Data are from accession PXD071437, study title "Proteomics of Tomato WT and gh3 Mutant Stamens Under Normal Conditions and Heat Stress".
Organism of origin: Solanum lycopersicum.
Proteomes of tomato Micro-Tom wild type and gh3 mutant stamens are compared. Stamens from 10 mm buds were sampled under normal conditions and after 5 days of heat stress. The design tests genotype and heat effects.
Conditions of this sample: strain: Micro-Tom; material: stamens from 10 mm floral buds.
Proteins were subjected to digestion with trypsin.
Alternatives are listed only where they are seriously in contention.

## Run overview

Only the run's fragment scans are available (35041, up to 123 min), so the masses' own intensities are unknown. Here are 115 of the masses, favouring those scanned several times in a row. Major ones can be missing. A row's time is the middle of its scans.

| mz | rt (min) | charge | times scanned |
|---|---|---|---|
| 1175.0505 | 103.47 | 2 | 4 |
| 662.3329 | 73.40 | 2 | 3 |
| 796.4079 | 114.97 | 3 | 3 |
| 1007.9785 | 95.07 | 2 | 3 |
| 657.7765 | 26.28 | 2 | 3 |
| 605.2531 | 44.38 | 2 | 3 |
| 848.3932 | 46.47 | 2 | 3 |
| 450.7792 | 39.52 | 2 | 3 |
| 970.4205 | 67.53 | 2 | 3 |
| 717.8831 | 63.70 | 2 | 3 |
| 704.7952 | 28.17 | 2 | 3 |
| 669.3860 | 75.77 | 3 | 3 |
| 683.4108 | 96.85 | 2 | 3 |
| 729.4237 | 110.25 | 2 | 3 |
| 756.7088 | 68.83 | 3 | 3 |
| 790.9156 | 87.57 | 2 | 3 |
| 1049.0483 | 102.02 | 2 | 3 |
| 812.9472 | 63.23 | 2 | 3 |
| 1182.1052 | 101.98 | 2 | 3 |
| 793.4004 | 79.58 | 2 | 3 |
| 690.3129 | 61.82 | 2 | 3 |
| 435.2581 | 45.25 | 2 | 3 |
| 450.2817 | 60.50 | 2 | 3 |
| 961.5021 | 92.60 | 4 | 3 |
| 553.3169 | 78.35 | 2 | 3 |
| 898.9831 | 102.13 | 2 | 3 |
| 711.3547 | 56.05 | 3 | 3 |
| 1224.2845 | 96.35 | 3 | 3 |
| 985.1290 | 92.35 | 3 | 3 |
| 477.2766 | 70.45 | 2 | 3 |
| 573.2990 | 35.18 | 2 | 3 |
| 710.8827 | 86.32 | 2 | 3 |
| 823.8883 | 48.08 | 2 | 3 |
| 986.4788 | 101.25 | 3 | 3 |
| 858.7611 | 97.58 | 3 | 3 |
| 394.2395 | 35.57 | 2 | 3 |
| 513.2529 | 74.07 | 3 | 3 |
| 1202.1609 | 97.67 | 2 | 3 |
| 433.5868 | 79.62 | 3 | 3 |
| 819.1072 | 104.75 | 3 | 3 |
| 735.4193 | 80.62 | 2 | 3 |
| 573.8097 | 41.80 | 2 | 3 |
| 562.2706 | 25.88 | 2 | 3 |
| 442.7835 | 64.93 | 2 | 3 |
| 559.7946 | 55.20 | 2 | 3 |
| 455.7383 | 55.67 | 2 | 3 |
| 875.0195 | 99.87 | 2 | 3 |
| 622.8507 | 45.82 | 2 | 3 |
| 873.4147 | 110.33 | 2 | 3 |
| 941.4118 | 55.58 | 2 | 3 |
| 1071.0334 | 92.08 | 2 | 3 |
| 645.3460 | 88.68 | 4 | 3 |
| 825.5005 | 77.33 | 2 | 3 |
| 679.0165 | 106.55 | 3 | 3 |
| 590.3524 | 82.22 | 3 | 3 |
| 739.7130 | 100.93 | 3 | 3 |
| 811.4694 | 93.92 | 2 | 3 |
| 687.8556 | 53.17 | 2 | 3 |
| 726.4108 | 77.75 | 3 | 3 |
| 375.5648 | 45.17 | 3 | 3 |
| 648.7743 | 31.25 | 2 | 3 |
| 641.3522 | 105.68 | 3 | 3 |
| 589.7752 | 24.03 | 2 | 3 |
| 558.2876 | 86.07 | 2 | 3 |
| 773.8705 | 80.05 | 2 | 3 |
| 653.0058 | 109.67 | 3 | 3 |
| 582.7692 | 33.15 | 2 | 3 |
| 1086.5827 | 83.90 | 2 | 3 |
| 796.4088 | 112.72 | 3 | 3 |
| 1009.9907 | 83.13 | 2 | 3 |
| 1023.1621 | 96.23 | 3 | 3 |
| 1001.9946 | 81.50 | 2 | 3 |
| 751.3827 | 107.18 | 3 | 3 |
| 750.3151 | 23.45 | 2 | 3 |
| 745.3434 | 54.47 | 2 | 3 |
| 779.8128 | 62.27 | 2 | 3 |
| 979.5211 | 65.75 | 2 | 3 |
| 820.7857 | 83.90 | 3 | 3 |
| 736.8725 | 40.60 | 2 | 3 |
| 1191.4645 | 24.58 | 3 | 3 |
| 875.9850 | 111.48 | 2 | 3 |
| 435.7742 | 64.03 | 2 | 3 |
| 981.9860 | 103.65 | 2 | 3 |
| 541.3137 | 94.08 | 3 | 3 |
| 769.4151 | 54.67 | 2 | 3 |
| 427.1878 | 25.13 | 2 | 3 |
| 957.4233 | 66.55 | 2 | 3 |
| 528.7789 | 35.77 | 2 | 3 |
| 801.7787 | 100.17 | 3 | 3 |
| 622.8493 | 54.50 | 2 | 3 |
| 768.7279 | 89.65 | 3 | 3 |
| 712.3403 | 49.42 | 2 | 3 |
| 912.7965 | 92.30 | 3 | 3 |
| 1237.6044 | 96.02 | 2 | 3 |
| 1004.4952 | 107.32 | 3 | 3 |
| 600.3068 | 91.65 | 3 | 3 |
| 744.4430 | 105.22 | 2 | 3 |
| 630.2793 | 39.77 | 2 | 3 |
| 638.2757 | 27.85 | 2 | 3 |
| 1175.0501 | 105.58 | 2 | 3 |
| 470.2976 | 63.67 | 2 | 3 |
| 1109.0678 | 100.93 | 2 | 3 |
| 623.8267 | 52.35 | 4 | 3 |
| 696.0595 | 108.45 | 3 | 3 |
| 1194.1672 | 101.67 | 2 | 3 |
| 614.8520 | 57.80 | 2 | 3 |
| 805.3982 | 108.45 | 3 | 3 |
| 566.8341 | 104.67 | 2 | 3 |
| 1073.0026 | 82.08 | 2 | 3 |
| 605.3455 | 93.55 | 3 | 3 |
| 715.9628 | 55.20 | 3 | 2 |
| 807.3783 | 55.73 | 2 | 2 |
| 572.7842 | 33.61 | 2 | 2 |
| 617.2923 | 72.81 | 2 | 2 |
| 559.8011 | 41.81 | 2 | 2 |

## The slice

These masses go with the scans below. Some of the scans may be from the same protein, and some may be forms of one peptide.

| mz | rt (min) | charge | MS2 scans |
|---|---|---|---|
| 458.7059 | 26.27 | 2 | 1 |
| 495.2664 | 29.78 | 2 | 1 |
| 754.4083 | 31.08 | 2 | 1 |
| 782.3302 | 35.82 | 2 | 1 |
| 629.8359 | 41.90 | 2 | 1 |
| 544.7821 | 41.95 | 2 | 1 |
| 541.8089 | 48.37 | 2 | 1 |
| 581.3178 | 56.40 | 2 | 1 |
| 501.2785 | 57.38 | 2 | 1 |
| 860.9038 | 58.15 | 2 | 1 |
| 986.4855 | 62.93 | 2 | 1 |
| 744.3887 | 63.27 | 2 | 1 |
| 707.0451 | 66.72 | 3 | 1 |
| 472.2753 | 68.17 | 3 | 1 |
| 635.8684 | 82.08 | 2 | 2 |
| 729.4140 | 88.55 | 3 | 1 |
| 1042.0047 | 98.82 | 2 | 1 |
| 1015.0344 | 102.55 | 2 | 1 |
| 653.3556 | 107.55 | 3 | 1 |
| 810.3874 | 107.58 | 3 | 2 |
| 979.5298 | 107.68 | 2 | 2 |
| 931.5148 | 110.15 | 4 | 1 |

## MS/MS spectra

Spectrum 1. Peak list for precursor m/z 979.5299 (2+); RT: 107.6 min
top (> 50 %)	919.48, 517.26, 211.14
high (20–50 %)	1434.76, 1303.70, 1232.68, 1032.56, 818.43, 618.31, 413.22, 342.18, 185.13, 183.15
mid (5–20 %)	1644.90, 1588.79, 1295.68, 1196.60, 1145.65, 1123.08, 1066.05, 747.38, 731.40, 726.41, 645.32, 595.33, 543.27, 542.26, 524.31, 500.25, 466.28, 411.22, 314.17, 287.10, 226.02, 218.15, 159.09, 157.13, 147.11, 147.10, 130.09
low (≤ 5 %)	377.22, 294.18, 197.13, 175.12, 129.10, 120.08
Marked peaks:
mz,ion
129.10,y1-H2O
130.09,y1-NH3
147.11,y1
157.13,a2
183.15,internal PI-CO
185.13,b2
211.14,internal PI
218.15,y2
314.17,b3
342.18,internal PIM
411.22,b4
413.22,internal PIMA
517.26,y5
524.31,b5
618.31,y6
731.40,y7
818.43,y8
919.48,y9
1032.56,y10
1145.65,y11
1232.68,y12
1303.70,y13
1434.76,y14
1644.90,y16
Plausible peptides:
1. LAEPIMASLLTSLTPSDAK	very high, 99%
Protein: Pectinesterase inhibitor domain-containing protein (A0A3Q7F1B2)

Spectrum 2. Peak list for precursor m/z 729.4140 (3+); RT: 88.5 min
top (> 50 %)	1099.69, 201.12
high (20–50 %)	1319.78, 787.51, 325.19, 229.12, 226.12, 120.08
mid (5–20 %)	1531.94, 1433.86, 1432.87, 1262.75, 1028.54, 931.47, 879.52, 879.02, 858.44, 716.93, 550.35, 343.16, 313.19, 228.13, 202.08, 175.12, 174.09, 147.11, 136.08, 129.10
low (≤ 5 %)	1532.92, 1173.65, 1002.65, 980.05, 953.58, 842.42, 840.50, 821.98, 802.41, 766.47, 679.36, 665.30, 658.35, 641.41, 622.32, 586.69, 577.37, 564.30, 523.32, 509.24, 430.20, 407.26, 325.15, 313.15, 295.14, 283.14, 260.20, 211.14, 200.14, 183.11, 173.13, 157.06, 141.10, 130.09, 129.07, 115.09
Marked peaks:
mz,ion
120.08,imm. F
129.10,y1-H2O
130.09,y1-NH3
136.08,imm. Y
147.11,y1
174.09,internal NS-CO
200.14,internal LN-CO
201.12,a2
202.08,internal NS
211.14,internal PI
226.12,internal PQ
228.13,internal LN
229.12,b2
260.20,y2
295.14,internal SPQ-H2O
313.15,internal SPQ
313.19,internal PSK
325.15,b3-H2O
325.19,internal PQV
343.16,b3
407.26,y3
430.20,b4
509.24,b5-H2O
523.32,internal PSKPI
550.35,y10^2+
577.37,y5
658.35,internal PQVLGY
716.93,y13^2+
766.47,y14^2+
787.51,y7
821.98,y15-NH3^2+
879.02,y16^2+
879.52,y16^2+ isotope
1002.65,y9
1099.69,y10
1262.75,y11
1319.78,y12
1432.87,y13
1531.94,y14
Plausible peptides:
1. DLNSPQVLGYPSKPIGLFIK	very high, 99%
Protein: alpha-glucan, water dikinase (GWD, A0A3Q7GCY1)

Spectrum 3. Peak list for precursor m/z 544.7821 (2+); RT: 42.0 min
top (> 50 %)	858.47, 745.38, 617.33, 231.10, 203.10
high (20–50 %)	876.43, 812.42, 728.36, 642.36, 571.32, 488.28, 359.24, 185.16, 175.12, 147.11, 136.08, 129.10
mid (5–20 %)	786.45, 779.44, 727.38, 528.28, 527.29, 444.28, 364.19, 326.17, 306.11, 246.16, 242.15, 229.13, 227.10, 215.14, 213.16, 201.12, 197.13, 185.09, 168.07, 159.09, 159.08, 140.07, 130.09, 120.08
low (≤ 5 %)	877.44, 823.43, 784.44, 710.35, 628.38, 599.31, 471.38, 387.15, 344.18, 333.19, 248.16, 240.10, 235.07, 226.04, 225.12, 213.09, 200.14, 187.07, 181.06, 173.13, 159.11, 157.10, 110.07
Marked peaks:
mz,ion
175.12,y1
203.10,a2
213.09,b2-H2O
229.13,y2-NH3
231.10,b2
242.15,internal LQ
246.16,y2
326.17,b3-H2O
344.18,b3
359.24,y3
364.19,y6-H2O^2+
387.15,internal QEE
488.28,y4
599.31,y5-H2O
617.33,y5
727.38,y6-H2O
728.36,y6-NH3
745.38,y6
858.47,y7
Plausible peptides:
1. TELQEEIAR	very high, 99%
Protein: alpha-glucan, water dikinase (GWD, A0A3Q7GCY1)

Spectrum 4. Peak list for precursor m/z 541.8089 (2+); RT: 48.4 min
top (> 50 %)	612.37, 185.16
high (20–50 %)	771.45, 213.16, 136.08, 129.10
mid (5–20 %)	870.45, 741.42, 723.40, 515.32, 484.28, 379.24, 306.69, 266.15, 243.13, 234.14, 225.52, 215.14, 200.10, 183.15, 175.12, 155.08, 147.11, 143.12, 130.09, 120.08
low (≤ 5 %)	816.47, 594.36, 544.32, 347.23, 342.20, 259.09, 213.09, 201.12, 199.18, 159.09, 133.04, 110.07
Marked peaks:
mz,ion
129.10,y1-H2O
130.09,y1-NH3
147.11,y1
185.16,a2
201.12,internal LS
213.16,b2
215.14,internal LE-CO
234.14,y2
243.13,internal LE
259.09,internal EE
266.15,internal PPA
306.69,y6^2+
342.20,b3
347.23,y3
379.24,internal PPAL
515.32,y5
594.36,y6-H2O
612.37,y6
723.40,y7-H2O
741.42,y7
870.45,y8
Plausible peptides:
1. VLEEPPALSK	very high, 99%
Protein: alpha-glucan, water dikinase (GWD, A0A3Q7GCY1)

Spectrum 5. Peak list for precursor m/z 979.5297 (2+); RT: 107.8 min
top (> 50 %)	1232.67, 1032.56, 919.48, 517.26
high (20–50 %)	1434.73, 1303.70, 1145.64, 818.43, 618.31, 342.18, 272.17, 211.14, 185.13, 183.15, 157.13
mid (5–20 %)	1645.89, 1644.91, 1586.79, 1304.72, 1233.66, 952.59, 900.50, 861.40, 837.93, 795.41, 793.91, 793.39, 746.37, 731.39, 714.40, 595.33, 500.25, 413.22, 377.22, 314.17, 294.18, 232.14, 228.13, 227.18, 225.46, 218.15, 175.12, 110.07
Same precursor as scan 1 and at about the same time. The peaks in common include scan 1's y7, y8, y9, y10, y11, y12, y13 and y16.
Marked peaks:
mz,ion
157.13,a2
183.15,internal PI-CO
185.13,b2
211.14,internal PI
218.15,y2
227.18,internal LL
314.17,b3
342.18,internal PIM
413.22,internal PIMA
500.25,internal PIMAS
517.26,y5
618.31,y6
731.39,y7
795.41,b8-H2O
818.43,y8
919.48,y9
1032.56,y10
1145.64,y11
1232.67,y12
1303.70,y13
1644.91,y16
Plausible peptides:
1. LAEPIMASLLTSLTPSDAK	very high, 99%
Protein: Pectinesterase inhibitor domain-containing protein (A0A3Q7F1B2)

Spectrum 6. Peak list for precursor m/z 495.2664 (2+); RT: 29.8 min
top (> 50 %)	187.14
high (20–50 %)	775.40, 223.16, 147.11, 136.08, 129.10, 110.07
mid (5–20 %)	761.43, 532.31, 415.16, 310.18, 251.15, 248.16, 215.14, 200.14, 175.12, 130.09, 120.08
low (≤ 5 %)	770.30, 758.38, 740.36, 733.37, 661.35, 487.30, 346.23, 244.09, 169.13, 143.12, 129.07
Marked peaks:
mz,ion
129.10,y1-H2O
130.09,y1-NH3
147.11,y1
187.14,a2
215.14,b2
244.09,internal NE
248.16,y2
415.16,internal NENG
532.31,y5
661.35,y6
775.40,y7
Plausible peptides:
1. TLNENGITK	very high, 99%
Protein: alpha-glucan, water dikinase (GWD, A0A3Q7GCY1)

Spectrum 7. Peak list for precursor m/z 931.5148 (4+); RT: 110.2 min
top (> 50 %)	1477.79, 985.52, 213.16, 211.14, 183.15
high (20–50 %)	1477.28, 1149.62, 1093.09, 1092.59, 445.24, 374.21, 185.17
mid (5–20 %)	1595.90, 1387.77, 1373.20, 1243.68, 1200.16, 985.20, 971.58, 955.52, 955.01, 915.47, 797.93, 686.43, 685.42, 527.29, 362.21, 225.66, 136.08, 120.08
Marked peaks:
mz,ion
136.08,imm. Y
185.17,a2
213.16,b2
362.21,y4
374.21,internal PLY
445.24,internal PLYA
685.42,y7
797.93,y16^2+
971.58,y10
985.20,y28^3+
1092.59,y21^2+
1093.09,y21^2+ isotope
1477.28,y28^2+
1477.79,y28^2+ isotope
Plausible peptides:
1. LVIPLYAPIEESTLYIDVVHANATEGTKPLIGSAK	low, 60%
Protein: C2 domain-containing protein (LOC101259408, A0A3Q7FH75), if the peptide is right

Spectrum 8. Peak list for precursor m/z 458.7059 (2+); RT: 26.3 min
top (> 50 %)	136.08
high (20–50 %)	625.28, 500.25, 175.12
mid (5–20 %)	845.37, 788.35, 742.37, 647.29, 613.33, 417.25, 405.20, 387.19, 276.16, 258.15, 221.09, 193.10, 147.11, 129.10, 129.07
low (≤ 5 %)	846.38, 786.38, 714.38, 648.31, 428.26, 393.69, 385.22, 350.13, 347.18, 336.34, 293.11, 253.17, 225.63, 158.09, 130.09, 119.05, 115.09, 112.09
Marked peaks:
mz,ion
129.07,b2
129.10,y1-H2O
130.09,y1-NH3
136.08,imm. Y
147.11,y1
193.10,internal GY-CO
221.09,internal GY
258.15,y2-H2O
276.16,y2
293.11,internal YE
350.13,internal GYE
387.19,y3-H2O
405.20,y3
625.28,y5
788.35,y6
845.37,y7
Plausible peptides:
1. AGYGYEEK	very high, 99%
Protein: C2 domain-containing protein (LOC101259408, A0A3Q7FH75)

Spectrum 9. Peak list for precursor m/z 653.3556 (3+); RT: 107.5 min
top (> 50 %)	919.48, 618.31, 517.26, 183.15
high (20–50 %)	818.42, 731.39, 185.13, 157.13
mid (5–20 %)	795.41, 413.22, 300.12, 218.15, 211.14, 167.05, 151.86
The same neutral mass as scan 5, at another charge and at about the same time. The peaks in common include scan 5's b2, y2, y5, y6, y7, y8 and y9.
Marked peaks:
mz,ion
157.13,a2
183.15,internal PI-CO
185.13,b2
211.14,internal PI
218.15,y2
300.12,internal PSD
413.22,internal PIMA
517.26,y5
618.31,y6
731.39,y7
795.41,b8-H2O
818.42,y8
919.48,y9
Plausible peptides:
1. LAEPIMASLLTSLTPSDAK	high, 90%
Protein: Pectinesterase inhibitor domain-containing protein (A0A3Q7F1B2)

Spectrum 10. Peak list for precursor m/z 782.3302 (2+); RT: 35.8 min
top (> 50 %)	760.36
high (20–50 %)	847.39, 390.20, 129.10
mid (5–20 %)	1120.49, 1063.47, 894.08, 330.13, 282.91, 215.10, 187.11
Marked peaks:
mz,ion
129.10,y1-H2O
187.11,a2
215.10,b2
330.13,b3
390.20,y3
760.36,y6
847.39,y7
1063.47,y9
1120.49,y10
Plausible peptides:
1. VDDNGDTSPSWNEK	very high, 99%
Protein: C2 domain-containing protein (LOC101259408, A0A3Q7FH75)

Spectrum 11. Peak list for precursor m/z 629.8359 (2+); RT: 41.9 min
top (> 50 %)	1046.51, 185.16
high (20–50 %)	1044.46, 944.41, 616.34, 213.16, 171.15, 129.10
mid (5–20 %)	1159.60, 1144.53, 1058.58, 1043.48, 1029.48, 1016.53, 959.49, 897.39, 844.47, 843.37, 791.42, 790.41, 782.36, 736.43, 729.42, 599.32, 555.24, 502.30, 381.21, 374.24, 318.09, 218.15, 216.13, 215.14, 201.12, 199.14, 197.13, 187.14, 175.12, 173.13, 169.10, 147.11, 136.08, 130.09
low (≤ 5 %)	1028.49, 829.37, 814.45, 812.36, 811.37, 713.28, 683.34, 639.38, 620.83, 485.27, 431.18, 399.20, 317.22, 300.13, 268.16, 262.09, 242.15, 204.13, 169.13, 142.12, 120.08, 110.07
Marked peaks:
mz,ion
129.10,y1-H2O
130.09,y1-NH3
147.11,y1
185.16,a2
201.12,y2-NH3
213.16,b2
218.15,y2
300.13,internal NQG
317.22,y3
318.09,internal SDD
374.24,y4
399.20,internal NQGV
431.18,internal LSDD
485.27,y5-NH3
502.30,y5
599.32,y6-NH3
616.34,y6
620.83,precursor-H2O^2+
729.42,y7
959.49,y9
1028.49,y10-H2O
1029.48,y10-NH3
1046.51,y10
1159.60,y11
Plausible peptides:
1. VLSDDINQGVAK	very high, 99%
Protein: alpha-glucan, water dikinase (GWD, A0A3Q7GCY1)
Likely interfering peptide: ITVTC[+57.0215]NSTFSK (2+, m/z 629.31): b2 215.14, y3 381.21, y6 683.34, y7 843.37, y8 944.41, y9 1043.48, y10 1144.53

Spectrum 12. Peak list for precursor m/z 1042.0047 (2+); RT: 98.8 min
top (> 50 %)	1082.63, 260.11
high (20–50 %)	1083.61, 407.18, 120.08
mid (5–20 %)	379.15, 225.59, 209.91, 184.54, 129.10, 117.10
Marked peaks:
mz,ion
120.08,imm. F
129.10,y1-H2O
260.11,b2
379.15,internal C[+57.0215]FA
407.18,b3
1082.63,y10
Plausible peptides:
1. VC[+57.0215]FATC[+57.0215]FDPNILADLQAK	low, 60%
Protein: alpha-glucan, water dikinase (GWD, A0A3Q7GCY1), if the peptide is right

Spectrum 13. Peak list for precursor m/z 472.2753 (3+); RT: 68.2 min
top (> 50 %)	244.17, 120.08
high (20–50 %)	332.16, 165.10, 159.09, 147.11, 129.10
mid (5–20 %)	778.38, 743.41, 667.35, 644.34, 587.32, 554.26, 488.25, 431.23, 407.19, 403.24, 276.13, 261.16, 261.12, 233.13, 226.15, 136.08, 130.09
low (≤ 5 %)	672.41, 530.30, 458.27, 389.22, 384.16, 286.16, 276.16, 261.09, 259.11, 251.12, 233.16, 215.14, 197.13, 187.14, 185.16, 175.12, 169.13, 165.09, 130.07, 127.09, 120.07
Marked peaks:
mz,ion
129.10,y1-H2O
130.09,y1-NH3
136.08,imm. Y
147.11,y1
159.09,imm. W
226.15,y2-H2O
244.17,y2
332.16,internal PYA
389.22,internal KPY
431.23,internal PYAV
458.27,y4
530.30,internal PYAVV
587.32,y10^2+
644.34,y5
672.41,b6
743.41,y6
Plausible peptides:
1. LKPYAVVWVDPK	very high, 99%
Protein: C2 domain-containing protein (LOC101259408, A0A3Q7FH75)

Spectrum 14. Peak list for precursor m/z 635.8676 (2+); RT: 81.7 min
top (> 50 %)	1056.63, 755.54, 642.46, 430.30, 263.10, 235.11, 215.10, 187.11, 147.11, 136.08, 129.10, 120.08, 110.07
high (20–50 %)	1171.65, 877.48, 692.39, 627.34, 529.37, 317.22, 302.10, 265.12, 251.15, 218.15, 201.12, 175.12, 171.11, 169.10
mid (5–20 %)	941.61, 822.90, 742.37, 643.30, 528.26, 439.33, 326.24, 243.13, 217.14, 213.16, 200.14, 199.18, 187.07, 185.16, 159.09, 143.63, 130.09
Marked peaks:
mz,ion
129.10,y1-H2O
130.09,y1-NH3
147.11,y1
171.11,internal VA
185.16,internal LV-CO
187.07,internal GE
187.11,a2
200.14,y2-H2O
201.12,y2-NH3
213.16,internal LV
215.10,b2
218.15,y2
243.13,internal EL
302.10,internal DGE
317.22,y3
326.24,internal LLV
430.30,y4
439.33,internal LLVL
529.37,y5
642.46,y6
742.37,b7
755.54,y7
941.61,y9
1056.63,y10
1171.65,y11
Plausible peptides:
1. VDDGELLVLVAK	very high, 99%
Protein: alpha-glucan, water dikinase (GWD, A0A3Q7GCY1)

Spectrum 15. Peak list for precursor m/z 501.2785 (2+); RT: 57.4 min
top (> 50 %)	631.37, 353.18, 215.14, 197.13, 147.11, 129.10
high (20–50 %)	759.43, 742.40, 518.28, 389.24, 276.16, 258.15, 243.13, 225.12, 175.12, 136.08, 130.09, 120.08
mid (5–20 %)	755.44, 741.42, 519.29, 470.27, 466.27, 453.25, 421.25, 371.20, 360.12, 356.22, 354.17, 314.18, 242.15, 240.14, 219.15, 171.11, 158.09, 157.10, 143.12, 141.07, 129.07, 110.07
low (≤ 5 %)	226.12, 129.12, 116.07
Marked peaks:
mz,ion
129.10,y1-H2O
130.09,y1-NH3
147.11,y1
215.14,a2
225.12,b2-H2O
242.15,internal LQ
243.13,b2
258.15,y2-H2O
276.16,y2
353.18,b3-H2O
354.17,b3-NH3
356.22,internal LEL
371.20,b3
389.24,y3
466.27,b4-H2O
518.28,y4
631.37,y5
741.42,y6-H2O
742.40,y6-NH3
759.43,y6
Plausible peptides:
1. ELQLELEK	very high, 98%
Protein: alpha-glucan, water dikinase (GWD, A0A3Q7GCY1)

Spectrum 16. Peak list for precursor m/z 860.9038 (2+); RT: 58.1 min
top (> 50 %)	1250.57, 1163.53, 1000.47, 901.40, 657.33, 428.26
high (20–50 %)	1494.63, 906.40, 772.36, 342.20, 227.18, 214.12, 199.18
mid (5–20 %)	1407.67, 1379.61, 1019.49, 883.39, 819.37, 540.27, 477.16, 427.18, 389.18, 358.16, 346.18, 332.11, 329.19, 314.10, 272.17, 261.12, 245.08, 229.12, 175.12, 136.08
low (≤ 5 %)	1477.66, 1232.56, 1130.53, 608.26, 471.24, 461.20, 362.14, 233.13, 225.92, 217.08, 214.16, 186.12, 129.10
Marked peaks:
mz,ion
136.08,imm. Y
175.12,y1
199.18,a2
217.08,internal ES
227.18,b2
229.12,internal LD
245.08,internal DE
272.17,y2
314.10,internal DES-H2O
329.19,y3
332.11,internal DES
342.20,b3
358.16,internal LDE
428.26,y4
471.24,b4
540.27,b5-H2O
657.33,y7
772.36,y8
883.39,y9-H2O
901.40,y9
1000.47,y10
1163.53,y11
1232.56,y12-H2O
1250.57,y12
1379.61,y13
1494.63,y14
Plausible peptides:
1. LLDESYVEDGGDVGPR	very high, 99%
Protein: K Homology domain-containing protein (LOC101266125, A0A3Q7GL74)

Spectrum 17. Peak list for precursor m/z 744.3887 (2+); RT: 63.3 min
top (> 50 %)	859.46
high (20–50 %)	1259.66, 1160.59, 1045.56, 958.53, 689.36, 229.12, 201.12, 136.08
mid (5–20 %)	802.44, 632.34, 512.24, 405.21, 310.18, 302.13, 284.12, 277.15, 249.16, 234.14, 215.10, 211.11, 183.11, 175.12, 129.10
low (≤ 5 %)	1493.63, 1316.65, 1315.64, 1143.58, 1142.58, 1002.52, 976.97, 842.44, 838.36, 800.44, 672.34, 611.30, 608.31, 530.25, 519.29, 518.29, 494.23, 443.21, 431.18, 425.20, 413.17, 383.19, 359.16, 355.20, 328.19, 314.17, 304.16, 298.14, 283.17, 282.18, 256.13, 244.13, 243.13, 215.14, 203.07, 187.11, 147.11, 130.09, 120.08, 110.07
Marked peaks:
mz,ion
175.12,y1
187.11,internal SV
201.12,a2
203.07,internal DS
211.11,b2-H2O
215.10,internal VD
215.14,internal LT
229.12,b2
284.12,internal VDS-H2O
302.13,internal VDS
304.16,y2
310.18,b3-H2O
314.17,internal VVD
328.19,b3
359.16,internal DSVG
405.21,y3
425.20,b4-H2O
443.21,b4
512.24,b5-H2O
518.29,y4
530.25,b5
632.34,y5
672.34,y6-NH3
689.36,y6
802.44,y7
842.44,y8-NH3
859.46,y8
958.53,y9
1045.56,y10
1142.58,y11-H2O
1143.58,y11-H2O isotope
1160.59,y11
1259.66,y12
Plausible peptides:
1. EVVDSVGIGNLTER	very high, 99%
Protein: C2 domain-containing protein (LOC101259408, A0A3Q7FH75)

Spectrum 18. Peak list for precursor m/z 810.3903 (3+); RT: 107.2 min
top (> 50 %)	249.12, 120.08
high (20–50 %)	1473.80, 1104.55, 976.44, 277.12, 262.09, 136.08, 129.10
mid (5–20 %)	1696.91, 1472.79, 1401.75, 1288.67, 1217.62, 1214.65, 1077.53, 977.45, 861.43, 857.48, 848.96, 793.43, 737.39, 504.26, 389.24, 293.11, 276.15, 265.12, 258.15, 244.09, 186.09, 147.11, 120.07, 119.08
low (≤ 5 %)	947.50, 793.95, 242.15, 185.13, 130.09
Marked peaks: -
Plausible peptides: no reliable match

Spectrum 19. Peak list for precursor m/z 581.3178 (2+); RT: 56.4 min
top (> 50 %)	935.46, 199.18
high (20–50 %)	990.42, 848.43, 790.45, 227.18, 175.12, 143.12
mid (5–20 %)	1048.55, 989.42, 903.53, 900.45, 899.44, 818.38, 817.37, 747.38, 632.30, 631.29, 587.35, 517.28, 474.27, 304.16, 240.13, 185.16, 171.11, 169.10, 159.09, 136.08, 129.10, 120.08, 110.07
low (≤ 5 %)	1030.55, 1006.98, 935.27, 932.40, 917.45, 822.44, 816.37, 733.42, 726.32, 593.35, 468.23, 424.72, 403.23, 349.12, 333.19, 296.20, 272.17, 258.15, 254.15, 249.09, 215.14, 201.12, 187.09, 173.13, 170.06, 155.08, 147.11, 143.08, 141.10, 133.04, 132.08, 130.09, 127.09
Marked peaks:
mz,ion
133.04,imm. C(cam)
143.12,internal AV-CO
171.11,internal AV
173.13,internal LS-CO
175.12,y1
199.18,a2
201.12,internal LS
227.18,b2
296.20,b3-H2O
304.16,y2
349.12,internal STC[+57.0215]
403.23,y3
424.72,y7^2+
468.23,y8^2+
474.27,y4
587.35,y5
747.38,y6
848.43,y7
917.45,y8-H2O
935.46,y8
1048.55,y9
Plausible peptides:
1. LLSTC[+57.0215]LAVER	very high, 99%
Protein: Pectinesterase inhibitor domain-containing protein (A0A3Q7F1B2)

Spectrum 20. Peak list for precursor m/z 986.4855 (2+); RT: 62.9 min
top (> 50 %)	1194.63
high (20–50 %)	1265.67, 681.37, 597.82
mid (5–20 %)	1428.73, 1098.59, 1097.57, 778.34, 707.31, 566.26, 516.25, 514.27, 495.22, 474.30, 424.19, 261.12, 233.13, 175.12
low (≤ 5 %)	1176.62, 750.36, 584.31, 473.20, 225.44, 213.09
Marked peaks:
mz,ion
175.12,y1
213.09,internal PD
233.13,internal PY-CO
261.12,internal PY
424.19,internal PYY
473.20,internal PDPY
495.22,internal PYYA
514.27,internal PPYGV
584.31,y6
597.82,y12^2+
681.37,y7
707.31,b6
778.34,b7
1097.57,y11
1176.62,y12-H2O
1194.63,y12
1265.67,y13
1428.73,y14
Plausible peptides:
1. APDPYYAPPYGVPPPAGSR	high, 90%
Protein: C2 domain-containing protein (LOC101259408, A0A3Q7FH75)

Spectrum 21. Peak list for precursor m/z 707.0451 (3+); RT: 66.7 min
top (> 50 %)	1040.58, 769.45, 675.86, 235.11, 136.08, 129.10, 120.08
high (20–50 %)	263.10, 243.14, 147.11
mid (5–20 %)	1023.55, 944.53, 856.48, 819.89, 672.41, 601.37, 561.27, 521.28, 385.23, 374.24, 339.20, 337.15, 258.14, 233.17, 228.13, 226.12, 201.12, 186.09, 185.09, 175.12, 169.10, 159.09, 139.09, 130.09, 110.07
Marked peaks:
mz,ion
120.08,imm. F
129.10,y1-H2O
130.09,y1-NH3
136.08,imm. Y
147.11,y1
169.10,internal PA
185.09,internal PS
186.09,internal GQ
228.13,internal IN
235.11,a2
243.14,internal NK
258.14,y2-NH3
263.10,b2
374.24,y3
385.23,y7^2+
561.27,b5
601.37,y5
672.41,y6
769.45,y7
856.48,y8
1023.55,y10-NH3
1040.58,y10
Plausible peptides:
1. DFGQLINKYPSSPAVQVQK	very high, 99%
Protein: alpha-glucan, water dikinase (GWD, A0A3Q7GCY1)

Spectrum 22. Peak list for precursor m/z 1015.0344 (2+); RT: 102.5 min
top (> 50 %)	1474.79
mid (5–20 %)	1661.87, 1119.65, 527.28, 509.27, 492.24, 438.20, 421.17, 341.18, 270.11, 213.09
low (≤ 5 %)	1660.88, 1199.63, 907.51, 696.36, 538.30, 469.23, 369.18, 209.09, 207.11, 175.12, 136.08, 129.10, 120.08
Marked peaks:
mz,ion
136.08,imm. Y
175.12,y1
213.09,internal PD
270.11,b3
341.18,a4
369.18,b4
438.20,b5-H2O
469.23,internal PEEL
538.30,y4
696.36,internal PEELVQ
907.51,y7
1119.65,y9
1474.79,y12
1660.88,y14
Plausible peptides:
1. GPDVSVPEELVQIQSYLR	high, 90%
Protein: alpha-glucan, water dikinase (GWD, A0A3Q7GCY1)

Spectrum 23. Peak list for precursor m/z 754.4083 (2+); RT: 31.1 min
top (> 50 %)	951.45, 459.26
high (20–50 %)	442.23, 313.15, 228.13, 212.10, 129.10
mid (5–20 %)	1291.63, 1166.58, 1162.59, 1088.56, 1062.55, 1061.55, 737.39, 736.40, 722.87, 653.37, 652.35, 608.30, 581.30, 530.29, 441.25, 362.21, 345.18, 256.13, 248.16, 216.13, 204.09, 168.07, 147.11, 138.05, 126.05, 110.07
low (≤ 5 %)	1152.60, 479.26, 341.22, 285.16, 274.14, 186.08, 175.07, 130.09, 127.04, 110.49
Marked peaks: -
Plausible peptides: unknown

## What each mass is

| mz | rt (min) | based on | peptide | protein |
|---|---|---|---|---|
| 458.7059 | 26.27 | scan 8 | AGYGYEEK | C2 domain-containing protein (A0A3Q7FH75) |
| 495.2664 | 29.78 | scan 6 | TLNENGITK | GWD |
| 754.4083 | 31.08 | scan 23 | unknown | - |
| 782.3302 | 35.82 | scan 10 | VDDNGDTSPSWNEK | C2 domain-containing protein (A0A3Q7FH75) |
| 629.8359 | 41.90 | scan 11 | VLSDDINQGVAK | GWD |
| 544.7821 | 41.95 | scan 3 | TELQEEIAR | GWD |
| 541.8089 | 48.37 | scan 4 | VLEEPPALSK | GWD |
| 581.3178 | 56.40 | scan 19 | LLSTC[+57.0215]LAVER | Pectinesterase inhibitor domain-containing protein (A0A3Q7F1B2) |
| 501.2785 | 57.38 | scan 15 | ELQLELEK | GWD |
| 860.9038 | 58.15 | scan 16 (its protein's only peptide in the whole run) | LLDESYVEDGGDVGPR | K Homology domain-containing protein (A0A3Q7GL74) (rests on one peptide) |
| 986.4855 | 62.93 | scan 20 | APDPYYAPPYGVPPPAGSR | C2 domain-containing protein (A0A3Q7FH75) |
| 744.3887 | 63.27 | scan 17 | EVVDSVGIGNLTER | C2 domain-containing protein (A0A3Q7FH75) |
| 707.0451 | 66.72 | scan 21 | DFGQLINKYPSSPAVQVQK | GWD |
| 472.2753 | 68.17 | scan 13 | LKPYAVVWVDPK | C2 domain-containing protein (A0A3Q7FH75) |
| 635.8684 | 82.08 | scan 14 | VDDGELLVLVAK | GWD |
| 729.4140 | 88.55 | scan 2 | DLNSPQVLGYPSKPIGLFIK | GWD |
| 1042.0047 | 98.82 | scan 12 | VC[+57.0215]FATC[+57.0215]FDPNILADLQAK (uncertain) | GWD, if the peptide is right |
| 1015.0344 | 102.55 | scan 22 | GPDVSVPEELVQIQSYLR | GWD |
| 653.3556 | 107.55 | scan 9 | LAEPIMASLLTSLTPSDAK | Pectinesterase inhibitor domain-containing protein (A0A3Q7F1B2) |
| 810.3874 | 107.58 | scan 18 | unknown | - |
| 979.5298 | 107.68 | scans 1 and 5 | LAEPIMASLLTSLTPSDAK | Pectinesterase inhibitor domain-containing protein (A0A3Q7F1B2) |
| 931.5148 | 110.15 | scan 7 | LVIPLYAPIEESTLYIDVVHANATEGTKPLIGSAK (uncertain) | C2 domain-containing protein (A0A3Q7FH75), if the peptide is right |

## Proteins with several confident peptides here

- Scans 1, 5, 9 and 19: 2 peptides of Pectinesterase inhibitor domain-containing protein (A0A3Q7F1B2). These scans cover residues 75-93 and 166-175 of its 182 residues.
- Scans 2, 3, 4, 6, 11, 14, 15, 21 and 22: 9 peptides of alpha-glucan, water dikinase (GWD, A0A3Q7GCY1). These scans cover residues 214-231, 254-262, 330-337, 377-405, 429-440, 728-736, 1193-1204 and 1354-1373 of its 1465 residues. Scan 12 may belong here too.
- Scans 8, 10, 13, 17 and 20: 5 peptides of C2 domain-containing protein (LOC101259408, A0A3Q7FH75). These scans cover residues 27-38, 45-58, 98-111, 139-157 and 281-288 of its 349 residues. Scan 7 may belong here too.